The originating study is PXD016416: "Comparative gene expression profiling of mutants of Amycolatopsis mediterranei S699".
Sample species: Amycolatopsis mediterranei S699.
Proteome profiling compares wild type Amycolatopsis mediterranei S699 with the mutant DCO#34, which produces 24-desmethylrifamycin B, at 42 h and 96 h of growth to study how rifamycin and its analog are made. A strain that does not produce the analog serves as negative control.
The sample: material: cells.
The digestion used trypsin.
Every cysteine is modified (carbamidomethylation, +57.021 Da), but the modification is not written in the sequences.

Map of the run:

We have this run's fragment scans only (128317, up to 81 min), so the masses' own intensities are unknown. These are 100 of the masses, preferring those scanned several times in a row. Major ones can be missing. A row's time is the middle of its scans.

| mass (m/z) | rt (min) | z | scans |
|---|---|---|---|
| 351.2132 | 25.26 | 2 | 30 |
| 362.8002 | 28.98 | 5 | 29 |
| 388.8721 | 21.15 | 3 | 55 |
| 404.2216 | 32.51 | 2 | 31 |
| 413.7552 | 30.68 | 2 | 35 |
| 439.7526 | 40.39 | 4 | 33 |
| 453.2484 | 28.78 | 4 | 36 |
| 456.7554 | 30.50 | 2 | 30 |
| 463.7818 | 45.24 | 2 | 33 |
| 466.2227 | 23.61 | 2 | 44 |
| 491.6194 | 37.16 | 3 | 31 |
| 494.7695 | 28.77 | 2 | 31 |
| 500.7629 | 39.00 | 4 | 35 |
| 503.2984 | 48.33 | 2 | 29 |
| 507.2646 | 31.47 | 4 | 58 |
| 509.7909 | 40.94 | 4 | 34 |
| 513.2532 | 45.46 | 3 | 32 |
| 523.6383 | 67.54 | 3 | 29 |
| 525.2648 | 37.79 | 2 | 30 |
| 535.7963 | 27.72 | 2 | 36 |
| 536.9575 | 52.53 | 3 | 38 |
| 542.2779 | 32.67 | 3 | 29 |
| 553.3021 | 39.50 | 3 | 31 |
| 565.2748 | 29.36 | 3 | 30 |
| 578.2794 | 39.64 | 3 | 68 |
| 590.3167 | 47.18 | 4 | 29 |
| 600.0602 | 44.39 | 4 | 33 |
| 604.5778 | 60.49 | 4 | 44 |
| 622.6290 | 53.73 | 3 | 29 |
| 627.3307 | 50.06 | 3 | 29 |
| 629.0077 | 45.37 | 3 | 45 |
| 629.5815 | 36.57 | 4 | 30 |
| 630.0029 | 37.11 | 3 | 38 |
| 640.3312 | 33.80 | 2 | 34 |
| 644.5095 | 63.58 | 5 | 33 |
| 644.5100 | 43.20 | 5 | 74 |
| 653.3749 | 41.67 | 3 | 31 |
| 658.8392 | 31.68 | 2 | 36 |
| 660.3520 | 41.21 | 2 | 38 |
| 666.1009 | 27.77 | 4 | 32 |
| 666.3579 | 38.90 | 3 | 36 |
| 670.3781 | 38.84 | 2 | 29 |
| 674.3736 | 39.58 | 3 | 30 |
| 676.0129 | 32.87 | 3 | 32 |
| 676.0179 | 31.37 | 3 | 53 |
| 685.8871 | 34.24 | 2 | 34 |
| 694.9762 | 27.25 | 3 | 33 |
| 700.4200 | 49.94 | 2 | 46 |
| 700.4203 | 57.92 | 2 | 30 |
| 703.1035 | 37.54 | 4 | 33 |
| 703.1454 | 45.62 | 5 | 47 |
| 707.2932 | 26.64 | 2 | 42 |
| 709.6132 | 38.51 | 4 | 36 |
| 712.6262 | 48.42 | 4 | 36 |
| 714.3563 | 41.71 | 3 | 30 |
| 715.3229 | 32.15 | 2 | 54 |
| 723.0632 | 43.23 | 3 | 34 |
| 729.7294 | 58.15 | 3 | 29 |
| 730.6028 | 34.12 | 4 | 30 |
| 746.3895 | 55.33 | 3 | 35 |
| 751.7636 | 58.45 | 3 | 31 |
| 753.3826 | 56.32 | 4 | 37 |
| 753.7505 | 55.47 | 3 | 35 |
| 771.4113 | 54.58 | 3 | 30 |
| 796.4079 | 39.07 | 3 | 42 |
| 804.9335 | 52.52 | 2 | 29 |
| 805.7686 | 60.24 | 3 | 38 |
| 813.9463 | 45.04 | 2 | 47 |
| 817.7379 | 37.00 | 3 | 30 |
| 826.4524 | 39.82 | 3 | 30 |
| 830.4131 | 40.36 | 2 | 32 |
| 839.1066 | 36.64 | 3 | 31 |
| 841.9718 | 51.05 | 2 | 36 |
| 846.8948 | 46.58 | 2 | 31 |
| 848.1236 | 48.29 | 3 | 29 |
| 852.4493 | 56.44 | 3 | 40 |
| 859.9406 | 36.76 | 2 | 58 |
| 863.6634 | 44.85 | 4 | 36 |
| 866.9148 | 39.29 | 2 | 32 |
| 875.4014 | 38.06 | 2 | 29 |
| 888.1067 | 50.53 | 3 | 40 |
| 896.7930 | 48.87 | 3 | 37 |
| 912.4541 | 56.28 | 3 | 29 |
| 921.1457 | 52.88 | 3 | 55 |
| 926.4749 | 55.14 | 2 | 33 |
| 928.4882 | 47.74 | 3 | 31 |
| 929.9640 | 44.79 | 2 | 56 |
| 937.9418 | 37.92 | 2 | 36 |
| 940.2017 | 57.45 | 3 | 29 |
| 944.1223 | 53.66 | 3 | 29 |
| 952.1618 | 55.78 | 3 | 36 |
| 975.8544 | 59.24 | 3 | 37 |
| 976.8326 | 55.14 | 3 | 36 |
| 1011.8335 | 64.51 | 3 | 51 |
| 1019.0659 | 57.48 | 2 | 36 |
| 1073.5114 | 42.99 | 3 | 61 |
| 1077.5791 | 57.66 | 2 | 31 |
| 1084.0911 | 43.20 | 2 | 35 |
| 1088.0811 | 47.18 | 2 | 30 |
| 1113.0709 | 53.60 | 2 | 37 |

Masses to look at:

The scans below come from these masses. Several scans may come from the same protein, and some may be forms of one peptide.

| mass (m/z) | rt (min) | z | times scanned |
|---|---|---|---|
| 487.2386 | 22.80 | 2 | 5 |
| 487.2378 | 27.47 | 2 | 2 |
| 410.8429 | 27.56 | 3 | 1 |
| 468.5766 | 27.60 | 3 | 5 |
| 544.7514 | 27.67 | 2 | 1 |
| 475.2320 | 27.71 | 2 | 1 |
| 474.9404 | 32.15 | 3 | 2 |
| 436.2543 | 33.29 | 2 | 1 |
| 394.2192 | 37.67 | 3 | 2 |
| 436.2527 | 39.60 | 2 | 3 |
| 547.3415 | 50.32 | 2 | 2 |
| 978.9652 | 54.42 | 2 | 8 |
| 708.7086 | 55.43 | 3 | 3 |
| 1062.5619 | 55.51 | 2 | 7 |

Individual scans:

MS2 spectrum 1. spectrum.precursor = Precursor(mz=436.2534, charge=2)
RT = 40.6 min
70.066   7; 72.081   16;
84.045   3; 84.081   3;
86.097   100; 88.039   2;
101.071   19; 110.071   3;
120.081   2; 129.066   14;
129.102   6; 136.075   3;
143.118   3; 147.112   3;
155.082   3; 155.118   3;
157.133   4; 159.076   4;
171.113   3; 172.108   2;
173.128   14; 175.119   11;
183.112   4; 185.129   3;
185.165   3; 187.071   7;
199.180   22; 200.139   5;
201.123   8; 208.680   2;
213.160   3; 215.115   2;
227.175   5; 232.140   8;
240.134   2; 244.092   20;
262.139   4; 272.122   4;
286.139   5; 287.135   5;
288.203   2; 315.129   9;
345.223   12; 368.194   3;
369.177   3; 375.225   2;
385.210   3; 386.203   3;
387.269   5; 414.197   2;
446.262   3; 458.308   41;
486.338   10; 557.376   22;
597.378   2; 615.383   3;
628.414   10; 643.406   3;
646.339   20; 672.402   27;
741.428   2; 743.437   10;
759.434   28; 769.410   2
Candidates:
1) GADAVLIGR [high, 99%]
Annotation: 72.081 immonium V | 86.097 immonium L/I | 88.039 immonium D | 101.071 a2 | 129.066 b2 | 143.118 int. AV-CO | 159.076 int. AD-CO | 171.113 int. AV | 175.119 y1 | 185.165 int. VL-CO | 187.071 int. AD | 199.180 int. LI-CO | 213.160 int. VL | 215.115 y2-NH3 | 227.175 int. LI | 232.140 y2 | 244.092 b3 | 286.139 int. DAV | 287.135 a4 | 315.129 b4 | 345.223 y3 | 386.203 a5 | 414.197 b5 | 458.308 y4 | 557.376 y5 | 628.414 y6 | 743.437 y7
Apparently also in the isolation window: LSGEVVLR, 2+, precursor 436.76. Ions: 201.123 b2 | 288.203 y2 | 387.269 y3 | 486.338 y4 | 615.383 y5 | 672.402 y6 | 759.434 y7

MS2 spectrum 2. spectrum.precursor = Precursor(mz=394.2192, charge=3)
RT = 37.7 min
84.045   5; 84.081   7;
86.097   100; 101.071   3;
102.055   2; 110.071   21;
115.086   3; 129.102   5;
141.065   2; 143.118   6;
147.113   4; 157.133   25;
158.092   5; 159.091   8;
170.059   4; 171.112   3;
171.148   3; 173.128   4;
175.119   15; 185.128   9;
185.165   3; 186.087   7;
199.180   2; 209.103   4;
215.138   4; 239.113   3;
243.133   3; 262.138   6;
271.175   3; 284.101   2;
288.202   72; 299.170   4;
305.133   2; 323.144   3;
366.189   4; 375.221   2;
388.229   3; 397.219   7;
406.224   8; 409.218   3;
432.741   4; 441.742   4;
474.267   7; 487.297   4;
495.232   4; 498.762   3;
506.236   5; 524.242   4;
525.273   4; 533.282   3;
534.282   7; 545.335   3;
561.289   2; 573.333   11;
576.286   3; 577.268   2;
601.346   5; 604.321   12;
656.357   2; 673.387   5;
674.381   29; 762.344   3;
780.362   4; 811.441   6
Candidates:
1) LANAHTVADLR [high, 99%]
Annotation: 86.097 immonium L/I | 110.071 immonium H | 143.118 int. VA-CO | 157.133 a2 | 158.092 y1-NH3 | 171.112 int. VA | 175.119 y1 | 185.128 b2 | 186.087 int. AN | 209.103 int. AH | 239.113 int. HT | 271.175 a3 | 288.202 y2 | 299.170 b3 | 323.144 int. NAH | 397.219 y7-H2O++ | 406.224 y7++ | 409.218 int. AHTV | 432.741 y8-H2O++ | 441.742 y8++ | 474.267 y4 | 498.762 y9++ | 525.273 y10-H2O++ | 534.282 y10++ | 573.333 y5 | 674.381 y6 | 811.441 y7

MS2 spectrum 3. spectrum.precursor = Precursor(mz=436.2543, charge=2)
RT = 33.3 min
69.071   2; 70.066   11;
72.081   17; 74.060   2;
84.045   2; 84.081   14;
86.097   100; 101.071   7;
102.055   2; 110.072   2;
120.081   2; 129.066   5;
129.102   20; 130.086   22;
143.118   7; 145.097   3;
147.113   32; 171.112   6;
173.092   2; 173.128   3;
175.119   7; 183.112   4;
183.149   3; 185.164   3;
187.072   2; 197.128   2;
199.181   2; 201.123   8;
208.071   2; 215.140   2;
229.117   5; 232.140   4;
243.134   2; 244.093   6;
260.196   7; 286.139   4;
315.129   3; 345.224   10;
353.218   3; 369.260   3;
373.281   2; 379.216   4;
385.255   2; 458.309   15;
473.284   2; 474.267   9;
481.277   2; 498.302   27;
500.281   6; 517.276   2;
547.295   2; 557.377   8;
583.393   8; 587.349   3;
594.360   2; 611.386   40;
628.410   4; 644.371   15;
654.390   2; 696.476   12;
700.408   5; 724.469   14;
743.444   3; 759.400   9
The same precursor as scan 1, but 7 min earlier. Recurring here: scan 1's b4, y1, y2, y3, y4, y5, y6 and y7.
Candidates:
1) GADAVLIGR [high, 99%]
Annotation: 72.081 immonium V | 86.097 immonium L/I | 101.071 a2 | 129.066 b2 | 143.118 int. AV-CO | 171.112 int. AV | 175.119 y1 | 187.072 int. AD | 232.140 y2 | 244.093 b3 | 286.139 int. DAV | 315.129 b4 | 345.224 y3 | 458.309 y4 | 557.377 y5 | 611.386 y6-NH3 | 628.410 y6 | 743.444 y7
Apparently also in the isolation window: RVIELIK, 2+, precursor 435.79. Ions: 147.113 y1 | 260.196 y2 | 369.260 b3 | 373.281 y3 | 498.302 b4 | 724.469 b6

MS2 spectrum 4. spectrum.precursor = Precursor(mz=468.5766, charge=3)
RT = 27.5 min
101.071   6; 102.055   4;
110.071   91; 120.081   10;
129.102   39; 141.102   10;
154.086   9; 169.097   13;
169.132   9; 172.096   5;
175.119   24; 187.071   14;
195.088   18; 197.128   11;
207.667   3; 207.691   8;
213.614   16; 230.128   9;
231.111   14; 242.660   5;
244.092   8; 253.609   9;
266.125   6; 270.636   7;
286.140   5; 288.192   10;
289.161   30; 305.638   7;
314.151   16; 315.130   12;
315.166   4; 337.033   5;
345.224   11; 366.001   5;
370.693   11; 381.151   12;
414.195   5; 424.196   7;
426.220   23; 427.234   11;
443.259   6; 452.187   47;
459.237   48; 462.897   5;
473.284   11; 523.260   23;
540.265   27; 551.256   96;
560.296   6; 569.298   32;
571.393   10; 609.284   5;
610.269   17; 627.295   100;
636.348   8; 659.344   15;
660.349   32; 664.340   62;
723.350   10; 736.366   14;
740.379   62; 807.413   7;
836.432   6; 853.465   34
Candidates:
1) HGADAVLLSNHGGR [high, 99%]
Annotation: 110.071 immonium H | 175.119 y1 | 187.071 int. AD | 195.088 b2 | 213.614 y4++ | 244.092 int. GAD | 266.125 b3 | 270.636 y5++ | 286.140 int. DAV | 289.161 y3 | 305.638 y6-NH3++ | 314.151 y6++ | 315.130 int. GADA | 315.166 int. LSN | 370.693 y7++ | 381.151 b4 | 424.196 a5 | 426.220 y4 | 427.234 y8++ | 452.187 b5 | 462.897 precursor-NH3+++ | 523.260 a6 | 540.265 y5 | 551.256 b6 | 609.284 y6-H2O | 610.269 y6-NH3 | 627.295 y6 | 636.348 a7 | 664.340 b7 | 723.350 y7-NH3 | 740.379 y7 | 836.432 y8-NH3 | 853.465 y8

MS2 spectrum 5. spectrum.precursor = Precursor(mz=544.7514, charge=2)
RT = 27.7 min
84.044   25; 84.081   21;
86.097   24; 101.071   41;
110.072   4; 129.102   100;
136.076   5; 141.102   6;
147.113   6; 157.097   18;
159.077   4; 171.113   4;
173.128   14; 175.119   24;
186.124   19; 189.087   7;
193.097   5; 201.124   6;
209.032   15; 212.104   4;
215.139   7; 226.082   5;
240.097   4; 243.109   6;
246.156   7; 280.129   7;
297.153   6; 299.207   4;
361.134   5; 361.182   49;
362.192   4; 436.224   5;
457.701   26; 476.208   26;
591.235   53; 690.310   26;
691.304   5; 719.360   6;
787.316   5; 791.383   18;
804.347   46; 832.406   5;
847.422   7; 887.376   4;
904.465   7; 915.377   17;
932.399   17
Candidates:
1) GVQNVDDARD [high, 99%]
Annotation: 84.044 immonium Q-NH3 | 101.071 immonium Q | 129.102 a2 | 157.097 b2 | 243.109 int. QN | 361.182 y3 | 457.701 y8-H2O++ | 476.208 y4 | 591.235 y5 | 690.310 y6 | 787.316 y7-NH3 | 804.347 y7 | 915.377 y8-NH3 | 932.399 y8

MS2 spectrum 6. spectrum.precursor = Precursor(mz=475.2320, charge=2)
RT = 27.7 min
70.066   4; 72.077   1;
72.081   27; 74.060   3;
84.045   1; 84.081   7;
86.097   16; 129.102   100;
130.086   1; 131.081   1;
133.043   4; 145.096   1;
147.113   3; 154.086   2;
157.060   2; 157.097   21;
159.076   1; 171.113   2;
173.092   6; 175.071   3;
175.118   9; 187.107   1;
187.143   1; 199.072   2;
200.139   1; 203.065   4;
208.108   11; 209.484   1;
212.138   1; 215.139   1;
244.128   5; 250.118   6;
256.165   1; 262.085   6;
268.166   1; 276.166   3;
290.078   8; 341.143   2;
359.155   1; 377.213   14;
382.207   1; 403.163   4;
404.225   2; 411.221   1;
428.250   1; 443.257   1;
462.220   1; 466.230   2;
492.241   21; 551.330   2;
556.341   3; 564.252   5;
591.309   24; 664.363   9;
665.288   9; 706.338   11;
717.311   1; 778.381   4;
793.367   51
Candidates:
1) GVSDVDTTR [high, 99%]
Annotation: 72.081 immonium V | 74.060 immonium T | 129.102 a2 | 157.097 b2 | 175.071 int. SD-CO | 175.118 y1 | 187.107 int. VS | 203.065 int. SD | 244.128 b3 | 276.166 y2 | 341.143 b4-H2O | 359.155 b4 | 377.213 y3 | 466.230 precursor-H2O++ | 492.241 y4 | 591.309 y5 | 706.338 y6 | 793.367 y7

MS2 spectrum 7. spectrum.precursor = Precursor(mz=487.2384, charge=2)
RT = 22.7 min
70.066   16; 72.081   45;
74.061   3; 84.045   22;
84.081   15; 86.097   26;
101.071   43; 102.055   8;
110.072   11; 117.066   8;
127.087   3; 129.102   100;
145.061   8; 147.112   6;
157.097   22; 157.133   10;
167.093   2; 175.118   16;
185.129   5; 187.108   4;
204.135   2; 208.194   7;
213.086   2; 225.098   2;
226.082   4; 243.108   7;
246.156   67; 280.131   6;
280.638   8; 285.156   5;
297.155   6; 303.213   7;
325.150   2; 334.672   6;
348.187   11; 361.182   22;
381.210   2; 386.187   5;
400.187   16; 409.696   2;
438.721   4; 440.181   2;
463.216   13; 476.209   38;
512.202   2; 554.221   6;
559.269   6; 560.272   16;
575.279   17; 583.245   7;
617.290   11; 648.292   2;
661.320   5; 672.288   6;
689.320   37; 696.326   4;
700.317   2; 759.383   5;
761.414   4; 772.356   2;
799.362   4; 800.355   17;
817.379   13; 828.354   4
Against scan 5, the neutral mass is about 115.03 Da lighter. The peaks in common include scan 5's b2. Shifted by that mass: that scan's y3 to 246.156 (y2 here), y4 to 361.182 (y3 here), y5 to 476.209 (y4 here), y6 to 575.279 (y5 here), y7 to 689.320 (y6 here).
Candidates:
1) GVQNVDDAR [high, 99%]
Annotation: 72.081 immonium V | 84.045 immonium Q-NH3 | 101.071 immonium Q | 129.102 a2 | 157.097 b2 | 175.118 y1 | 243.108 int. QN | 246.156 y2 | 285.156 b3 | 361.182 y3 | 400.187 y7-H2O++ | 476.209 y4 | 575.279 y5 | 672.288 y6-NH3 | 689.320 y6 | 799.362 b8 | 800.355 y7-NH3 | 817.379 y7

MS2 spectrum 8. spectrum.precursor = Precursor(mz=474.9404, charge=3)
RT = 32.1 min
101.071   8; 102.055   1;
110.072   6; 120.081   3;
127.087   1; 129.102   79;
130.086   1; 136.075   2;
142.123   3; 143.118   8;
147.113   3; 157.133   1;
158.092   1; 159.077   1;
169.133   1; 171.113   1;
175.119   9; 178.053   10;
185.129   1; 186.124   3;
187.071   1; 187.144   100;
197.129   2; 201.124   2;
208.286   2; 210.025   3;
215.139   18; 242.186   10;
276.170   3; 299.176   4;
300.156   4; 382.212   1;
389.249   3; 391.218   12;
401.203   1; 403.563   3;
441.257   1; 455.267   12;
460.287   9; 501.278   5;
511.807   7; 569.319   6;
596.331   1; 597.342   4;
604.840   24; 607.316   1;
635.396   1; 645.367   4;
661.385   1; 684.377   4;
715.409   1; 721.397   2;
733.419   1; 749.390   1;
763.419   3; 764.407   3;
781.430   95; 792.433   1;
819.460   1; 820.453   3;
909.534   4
Candidates:
1) TLADLKPSHATLR [high, 99%]
Annotation: 110.072 immonium H | 157.133 int. LA-CO | 158.092 y1-NH3 | 159.077 int. AD-CO | 175.119 y1 | 185.129 int. LA | 186.124 y3-H2O++ | 187.071 int. AD | 187.144 a2 | 197.129 b2-H2O | 215.139 b2 | 242.186 int. LK | 299.176 y5++ | 300.156 int. LAD | 382.212 y7-H2O++ | 389.249 y3 | 391.218 y7++ | 401.203 b4 | 403.563 y11+++ | 441.257 y12+++ | 455.267 y8++ | 460.287 y4 | 511.807 y9++ | 569.319 y10++ | 596.331 y11-NH3++ | 597.342 y5 | 604.840 y11++ | 607.316 int. PSHATL | 661.385 y12++ | 684.377 y6 | 763.419 y7-H2O | 764.407 y7-NH3 | 781.430 y7

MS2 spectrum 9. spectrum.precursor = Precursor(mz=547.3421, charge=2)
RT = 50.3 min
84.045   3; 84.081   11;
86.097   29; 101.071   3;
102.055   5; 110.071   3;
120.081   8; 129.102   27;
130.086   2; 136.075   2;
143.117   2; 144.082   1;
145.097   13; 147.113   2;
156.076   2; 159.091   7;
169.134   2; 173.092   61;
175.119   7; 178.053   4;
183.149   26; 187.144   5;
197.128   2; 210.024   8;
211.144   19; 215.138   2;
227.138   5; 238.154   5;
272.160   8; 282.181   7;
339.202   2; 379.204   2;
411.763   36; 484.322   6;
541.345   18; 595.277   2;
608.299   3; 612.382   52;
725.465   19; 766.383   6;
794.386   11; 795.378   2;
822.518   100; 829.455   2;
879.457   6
Candidates:
1) TAVPLAGPLVR [high, 99%]
Annotation: 86.097 immonium L/I | 145.097 a2 | 169.134 int. VP-CO | 173.092 b2 | 175.119 y1 | 183.149 int. PL-CO | 197.128 int. VP | 211.144 int. PL | 272.160 b3 | 282.181 int. PLA | 339.202 int. PLAG | 411.763 y8++ | 484.322 y4 | 541.345 y5 | 612.382 y6 | 725.465 y7 | 822.518 y8

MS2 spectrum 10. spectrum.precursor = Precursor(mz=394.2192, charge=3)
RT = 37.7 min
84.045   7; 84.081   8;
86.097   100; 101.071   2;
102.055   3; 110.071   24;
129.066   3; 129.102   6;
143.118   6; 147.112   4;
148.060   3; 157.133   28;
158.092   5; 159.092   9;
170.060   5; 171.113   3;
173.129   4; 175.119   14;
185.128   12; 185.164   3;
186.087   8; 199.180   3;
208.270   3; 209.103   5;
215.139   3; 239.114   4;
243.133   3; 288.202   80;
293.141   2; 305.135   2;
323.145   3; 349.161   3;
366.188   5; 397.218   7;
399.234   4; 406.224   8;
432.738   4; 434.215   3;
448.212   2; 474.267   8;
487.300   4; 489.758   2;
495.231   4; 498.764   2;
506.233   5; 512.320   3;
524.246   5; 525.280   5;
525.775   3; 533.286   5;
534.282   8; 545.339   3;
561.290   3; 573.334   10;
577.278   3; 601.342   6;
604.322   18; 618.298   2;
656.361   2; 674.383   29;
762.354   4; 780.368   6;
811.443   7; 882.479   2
Same precursor as scan 2 and at about the same time. Recurring here: scan 2's y2, y4, y5, y6, y7, y7++, y9++ and y10++.
Candidates:
1) LANAHTVADLR [high, 99%]
Annotation: 86.097 immonium L/I | 110.071 immonium H | 143.118 int. VA-CO | 157.133 a2 | 158.092 y1-NH3 | 171.113 int. VA | 175.119 y1 | 185.128 b2 | 186.087 int. AN | 209.103 int. AH | 239.114 int. HT | 288.202 y2 | 323.145 int. NAH | 397.218 y7-H2O++ | 406.224 y7++ | 432.738 y8-H2O++ | 474.267 y4 | 489.758 y9-H2O++ | 498.764 y9++ | 525.280 y10-H2O++ | 525.775 y10-NH3++ | 534.282 y10++ | 573.334 y5 | 674.383 y6 | 811.443 y7 | 882.479 y8

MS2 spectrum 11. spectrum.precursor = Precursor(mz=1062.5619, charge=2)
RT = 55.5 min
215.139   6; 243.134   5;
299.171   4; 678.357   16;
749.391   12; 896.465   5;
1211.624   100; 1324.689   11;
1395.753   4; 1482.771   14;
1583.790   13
Candidates:
1) EILGQTSALPFAFAPTGFTR [fairly high, 90%]
Annotation: 215.139 a2 | 243.134 b2 | 299.171 int. LGQ | 678.357 y6 | 749.391 y7 | 896.465 y8 | 1211.624 y11 | 1324.689 y12 | 1395.753 y13 | 1482.771 y14

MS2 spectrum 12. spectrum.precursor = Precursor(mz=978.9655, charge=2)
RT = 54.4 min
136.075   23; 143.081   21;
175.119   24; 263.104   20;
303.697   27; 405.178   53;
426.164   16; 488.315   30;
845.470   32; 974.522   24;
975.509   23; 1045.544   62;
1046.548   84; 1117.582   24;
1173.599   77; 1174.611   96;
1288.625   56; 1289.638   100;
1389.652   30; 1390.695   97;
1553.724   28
Candidates:
1) AAFDYTDGAAELEDSLLR [high, 99%]
Annotation: 136.075 immonium Y | 143.081 b2 | 175.119 y1 | 263.104 int. FD | 405.178 b4 | 426.164 int. FDY | 488.315 y4 | 845.470 y7 | 974.522 y8 | 1045.544 y9 | 1173.599 y11 | 1174.611 y11 isotope | 1288.625 y12

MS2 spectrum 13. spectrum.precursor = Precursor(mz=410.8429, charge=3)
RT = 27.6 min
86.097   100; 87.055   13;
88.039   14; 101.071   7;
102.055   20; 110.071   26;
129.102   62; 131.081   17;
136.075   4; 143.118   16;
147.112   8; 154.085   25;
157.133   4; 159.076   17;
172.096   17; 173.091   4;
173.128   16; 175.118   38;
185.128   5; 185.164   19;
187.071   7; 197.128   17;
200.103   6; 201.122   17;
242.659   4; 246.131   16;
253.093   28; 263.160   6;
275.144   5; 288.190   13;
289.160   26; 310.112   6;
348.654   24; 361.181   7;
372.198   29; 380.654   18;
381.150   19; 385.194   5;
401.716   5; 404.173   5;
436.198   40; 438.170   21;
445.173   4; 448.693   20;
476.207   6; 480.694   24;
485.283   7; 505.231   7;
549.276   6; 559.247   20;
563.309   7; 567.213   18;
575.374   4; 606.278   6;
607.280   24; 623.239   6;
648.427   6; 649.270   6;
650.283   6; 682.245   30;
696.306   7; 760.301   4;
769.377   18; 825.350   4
Candidates:
1) DHGAGEDLM(+15.99)NR [high, 99%]
Annotation: 86.097 immonium L/I | 87.055 immonium N | 88.039 a1 | 102.055 immonium E | 110.071 immonium H | 175.118 y1 | 253.093 b2 | 275.144 y4++ | 289.160 y2 | 310.112 b3 | 372.198 y3-CH4SO | 381.150 b4 | 436.198 y3 | 438.170 b5 | 485.283 y4-CH4SO | 549.276 y4 | 567.213 b6 | 682.245 b7
Apparently also in the isolation window: ASLAEHM(+15.99)DADR, 3+, precursor 411.18. Ions: 159.076 b2 | 361.181 y3 | 476.207 y4 | 623.239 y5 | 760.301 y6

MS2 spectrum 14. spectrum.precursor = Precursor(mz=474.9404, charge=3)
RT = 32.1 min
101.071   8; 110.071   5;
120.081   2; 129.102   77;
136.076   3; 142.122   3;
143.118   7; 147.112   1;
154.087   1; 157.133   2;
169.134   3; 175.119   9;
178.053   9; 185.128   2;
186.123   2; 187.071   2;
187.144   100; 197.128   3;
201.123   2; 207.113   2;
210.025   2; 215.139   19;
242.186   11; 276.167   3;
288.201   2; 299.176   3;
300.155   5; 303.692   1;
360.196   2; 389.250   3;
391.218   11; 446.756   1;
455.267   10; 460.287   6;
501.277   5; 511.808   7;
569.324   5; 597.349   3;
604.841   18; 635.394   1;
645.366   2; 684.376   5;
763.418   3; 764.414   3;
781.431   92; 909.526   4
The same precursor as scan 8 and at about the same time. Shared peaks include that scan's y5++, y6, y7, y7++, y8++, y9++, y10++ and y11++.
Candidates:
1) TLADLKPSHATLR [high, 99%]
Annotation: 110.071 immonium H | 157.133 int. LA-CO | 175.119 y1 | 185.128 int. LA | 186.123 y3-H2O++ | 187.071 int. AD | 187.144 a2 | 197.128 b2-H2O | 215.139 b2 | 242.186 int. LK | 288.201 y2 | 299.176 y5++ | 300.155 int. LAD | 389.250 y3 | 391.218 y7++ | 446.756 y8-NH3++ | 455.267 y8++ | 460.287 y4 | 511.808 y9++ | 569.324 y10++ | 597.349 y5 | 604.841 y11++ | 684.376 y6 | 763.418 y7-H2O | 781.431 y7 | 909.526 y8

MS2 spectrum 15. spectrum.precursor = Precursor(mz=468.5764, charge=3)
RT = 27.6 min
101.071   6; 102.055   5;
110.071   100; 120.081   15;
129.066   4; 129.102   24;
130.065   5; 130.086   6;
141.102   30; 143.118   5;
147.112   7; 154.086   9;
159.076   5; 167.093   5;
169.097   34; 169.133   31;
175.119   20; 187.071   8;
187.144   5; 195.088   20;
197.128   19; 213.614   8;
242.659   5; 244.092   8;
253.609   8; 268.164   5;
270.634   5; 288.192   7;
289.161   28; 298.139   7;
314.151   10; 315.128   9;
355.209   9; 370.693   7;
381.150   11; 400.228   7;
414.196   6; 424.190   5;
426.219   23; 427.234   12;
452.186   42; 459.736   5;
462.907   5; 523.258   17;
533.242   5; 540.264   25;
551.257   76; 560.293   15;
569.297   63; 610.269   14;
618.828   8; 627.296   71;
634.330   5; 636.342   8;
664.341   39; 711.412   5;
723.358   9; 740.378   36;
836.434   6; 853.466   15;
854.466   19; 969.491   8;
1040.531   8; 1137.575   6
Same precursor as scan 4 and at about the same time. Recurring here: that scan's y5, y5++, y6, y6++, y7, y7++, y8 and y8++.
Candidates:
1) HGADAVLLSNHGGR [high, 99%]
Annotation: 101.071 int. GA-CO | 110.071 immonium H | 129.066 int. GA | 159.076 int. AD-CO | 167.093 a2 | 175.119 y1 | 187.071 int. AD | 195.088 b2 | 213.614 y4++ | 244.092 int. GAD | 270.634 y5++ | 289.161 y3 | 314.151 y6++ | 315.128 int. GADA | 370.693 y7++ | 381.150 b4 | 424.190 a5 | 426.219 y4 | 427.234 y8++ | 452.186 b5 | 523.258 a6 | 533.242 b6-H2O | 540.264 y5 | 551.257 b6 | 610.269 y6-NH3 | 627.296 y6 | 636.342 a7 | 664.341 b7 | 723.358 y7-NH3 | 740.378 y7 | 836.434 y8-NH3 | 853.466 y8

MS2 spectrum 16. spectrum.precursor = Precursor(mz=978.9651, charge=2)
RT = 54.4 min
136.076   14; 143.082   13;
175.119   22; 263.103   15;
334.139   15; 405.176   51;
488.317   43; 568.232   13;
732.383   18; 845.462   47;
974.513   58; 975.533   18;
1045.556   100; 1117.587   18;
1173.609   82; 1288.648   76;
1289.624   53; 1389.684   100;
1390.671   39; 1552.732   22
Same precursor as scan 12 and at about the same time. Shared peaks include scan 12's b4, y1, y4, y7, y8, y9, y11 and y12.
Candidates:
1) AAFDYTDGAAELEDSLLR [high, 99%]
Annotation: 136.076 immonium Y | 143.082 b2 | 175.119 y1 | 263.103 int. FD | 334.139 int. AFD | 405.176 b4 | 488.317 y4 | 568.232 b5 | 732.383 y6 | 845.462 y7 | 974.513 y8 | 1045.556 y9 | 1173.609 y11 | 1288.648 y12 | 1389.684 y13 | 1552.732 y14

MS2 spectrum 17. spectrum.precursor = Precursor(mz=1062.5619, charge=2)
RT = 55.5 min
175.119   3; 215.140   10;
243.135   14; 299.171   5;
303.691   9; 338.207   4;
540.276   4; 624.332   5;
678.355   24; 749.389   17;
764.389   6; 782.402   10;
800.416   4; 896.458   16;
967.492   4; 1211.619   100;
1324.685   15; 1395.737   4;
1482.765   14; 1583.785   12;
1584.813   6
The same precursor as scan 11 and at about the same time. The peaks in common include that scan's b2, y6, y7, y8, y11, y12, y13 and y14.
Candidates:
1) EILGQTSALPFAFAPTGFTR [high, 99%]
Annotation: 175.119 y1 | 215.140 a2 | 243.135 b2 | 299.171 int. LGQ | 338.207 b3-H2O | 624.332 b6-H2O | 678.355 y6 | 749.389 y7 | 782.402 b8-H2O | 800.416 b8 | 896.458 y8 | 967.492 y9 | 1211.619 y11 | 1324.685 y12 | 1395.737 y13 | 1482.765 y14

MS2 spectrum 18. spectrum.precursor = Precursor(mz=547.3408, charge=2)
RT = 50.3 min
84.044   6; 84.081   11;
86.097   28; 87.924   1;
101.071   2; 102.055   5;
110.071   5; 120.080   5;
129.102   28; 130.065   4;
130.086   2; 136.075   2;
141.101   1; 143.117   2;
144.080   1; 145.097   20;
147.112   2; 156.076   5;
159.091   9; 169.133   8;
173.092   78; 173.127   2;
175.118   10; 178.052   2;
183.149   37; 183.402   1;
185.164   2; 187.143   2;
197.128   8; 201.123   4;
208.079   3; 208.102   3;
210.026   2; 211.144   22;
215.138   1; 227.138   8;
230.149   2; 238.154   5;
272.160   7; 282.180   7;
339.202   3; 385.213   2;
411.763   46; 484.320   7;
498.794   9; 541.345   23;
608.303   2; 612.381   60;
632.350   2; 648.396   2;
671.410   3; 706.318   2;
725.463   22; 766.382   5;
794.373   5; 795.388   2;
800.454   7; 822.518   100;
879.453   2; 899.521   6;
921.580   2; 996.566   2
Same precursor as scan 9 and at about the same time. The peaks in common include scan 9's b3, y1, y4, y5, y6, y7, y8 and y8++.
Candidates:
1) TAVPLAGPLVR [high, 99%]
Annotation: 86.097 immonium L/I | 145.097 a2 | 169.133 int. VP-CO | 173.092 b2 | 175.118 y1 | 183.149 int. PL-CO | 197.128 int. VP | 211.144 int. PL | 272.160 b3 | 282.180 int. PLA | 339.202 int. PLAG | 411.763 y8++ | 484.320 y4 | 541.345 y5 | 612.381 y6 | 725.463 y7 | 822.518 y8 | 921.580 y9

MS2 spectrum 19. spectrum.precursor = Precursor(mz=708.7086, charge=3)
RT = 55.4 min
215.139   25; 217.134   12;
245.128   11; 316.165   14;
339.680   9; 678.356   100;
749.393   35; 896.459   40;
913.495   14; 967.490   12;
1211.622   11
The same neutral mass as scan 11, in a different charge state and at about the same time. Shared peaks include scan 11's y6, y7, y8 and y11.
Candidates:
1) EILGQTSALPFAFAPTGFTR [fairly high, 90%]
Annotation: 215.139 a2 | 217.134 int. PF-CO | 245.128 int. PF | 316.165 int. PFA | 339.680 y6++ | 678.356 y6 | 749.393 y7 | 896.459 y8 | 913.495 b9 | 967.490 y9 | 1211.622 y11

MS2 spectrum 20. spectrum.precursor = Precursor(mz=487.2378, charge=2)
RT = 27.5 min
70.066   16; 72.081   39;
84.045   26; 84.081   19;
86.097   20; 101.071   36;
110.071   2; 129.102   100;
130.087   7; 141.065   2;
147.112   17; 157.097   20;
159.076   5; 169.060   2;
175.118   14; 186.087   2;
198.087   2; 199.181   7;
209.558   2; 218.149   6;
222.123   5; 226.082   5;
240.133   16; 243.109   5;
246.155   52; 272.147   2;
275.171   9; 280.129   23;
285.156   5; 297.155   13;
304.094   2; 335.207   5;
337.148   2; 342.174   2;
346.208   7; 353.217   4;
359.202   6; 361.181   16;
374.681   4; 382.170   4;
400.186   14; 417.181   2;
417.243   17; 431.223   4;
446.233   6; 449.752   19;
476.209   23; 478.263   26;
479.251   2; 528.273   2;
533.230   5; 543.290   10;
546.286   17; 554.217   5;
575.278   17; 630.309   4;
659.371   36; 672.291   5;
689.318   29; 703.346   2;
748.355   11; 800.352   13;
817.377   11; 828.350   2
The same precursor as scan 7, but 5 min later. The peaks in common include scan 7's b3, y1, y2, y3, y4, y5, y6 and y7.
Candidates:
1) GVQNVDDAR [high, 99%]
Annotation: 72.081 immonium V | 84.045 immonium Q-NH3 | 101.071 immonium Q | 129.102 a2 | 157.097 b2 | 175.118 y1 | 243.109 int. QN | 246.155 y2 | 285.156 b3 | 342.174 int. VQN | 361.181 y3 | 382.170 b4-NH3 | 400.186 y7-H2O++ | 476.209 y4 | 575.278 y5 | 672.291 y6-NH3 | 689.318 y6 | 800.352 y7-NH3 | 817.377 y7

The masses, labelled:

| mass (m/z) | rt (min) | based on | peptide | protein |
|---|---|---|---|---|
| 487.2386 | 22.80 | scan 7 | GVQNVDDAR | L-lactate dehydrogenase (A0A9R0NU08) |
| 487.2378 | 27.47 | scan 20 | GVQNVDDAR | L-lactate dehydrogenase (A0A9R0NU08) |
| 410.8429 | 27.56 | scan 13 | DHGAGEDLM(+15.99)NR | L-lactate dehydrogenase (A0A9R0NU08) |
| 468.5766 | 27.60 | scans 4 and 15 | HGADAVLLSNHGGR | L-lactate dehydrogenase (A0A9R0NU08) |
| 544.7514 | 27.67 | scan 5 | GVQNVDDARD | L-lactate dehydrogenase (A0A9R0NU08) |
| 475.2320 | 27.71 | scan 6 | GVSDVDTTR | L-lactate dehydrogenase (A0A9R0NU08) |
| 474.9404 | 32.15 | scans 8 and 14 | TLADLKPSHATLR | L-lactate dehydrogenase (A0A9R0NU08) |
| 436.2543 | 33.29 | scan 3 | GADAVLIGR | L-lactate dehydrogenase (A0A9R0NU08) |
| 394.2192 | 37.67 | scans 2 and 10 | LANAHTVADLR | L-lactate dehydrogenase (A0A9R0NU08) |
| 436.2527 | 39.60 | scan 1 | GADAVLIGR | L-lactate dehydrogenase (A0A9R0NU08) |
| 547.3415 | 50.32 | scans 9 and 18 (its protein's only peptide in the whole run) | TAVPLAGPLVR | DUF3817 domain-containing protein (A0A9R0NUT0) (rests on one peptide) |
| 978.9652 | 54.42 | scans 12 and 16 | AAFDYTDGAAELEDSLLR | L-lactate dehydrogenase (A0A9R0NU08) |
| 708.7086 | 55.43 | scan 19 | EILGQTSALPFAFAPTGFTR | L-lactate dehydrogenase (A0A9R0NU08) |
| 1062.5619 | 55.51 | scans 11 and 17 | EILGQTSALPFAFAPTGFTR | L-lactate dehydrogenase (A0A9R0NU08) |

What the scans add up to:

- Scans 1, 2, 3, 4, 5, 6, 7, 8, 10, 11, 12, 13, 14, 15, 16, 17, 19 and 20: 10 peptides of L-lactate dehydrogenase (RAM_10735, A0A9R0NU08). These scans cover residues 30-40, 50-67, 84-112, 164-174, 277-286, 290-303, 347-355 and 391-403 of its 403 residues.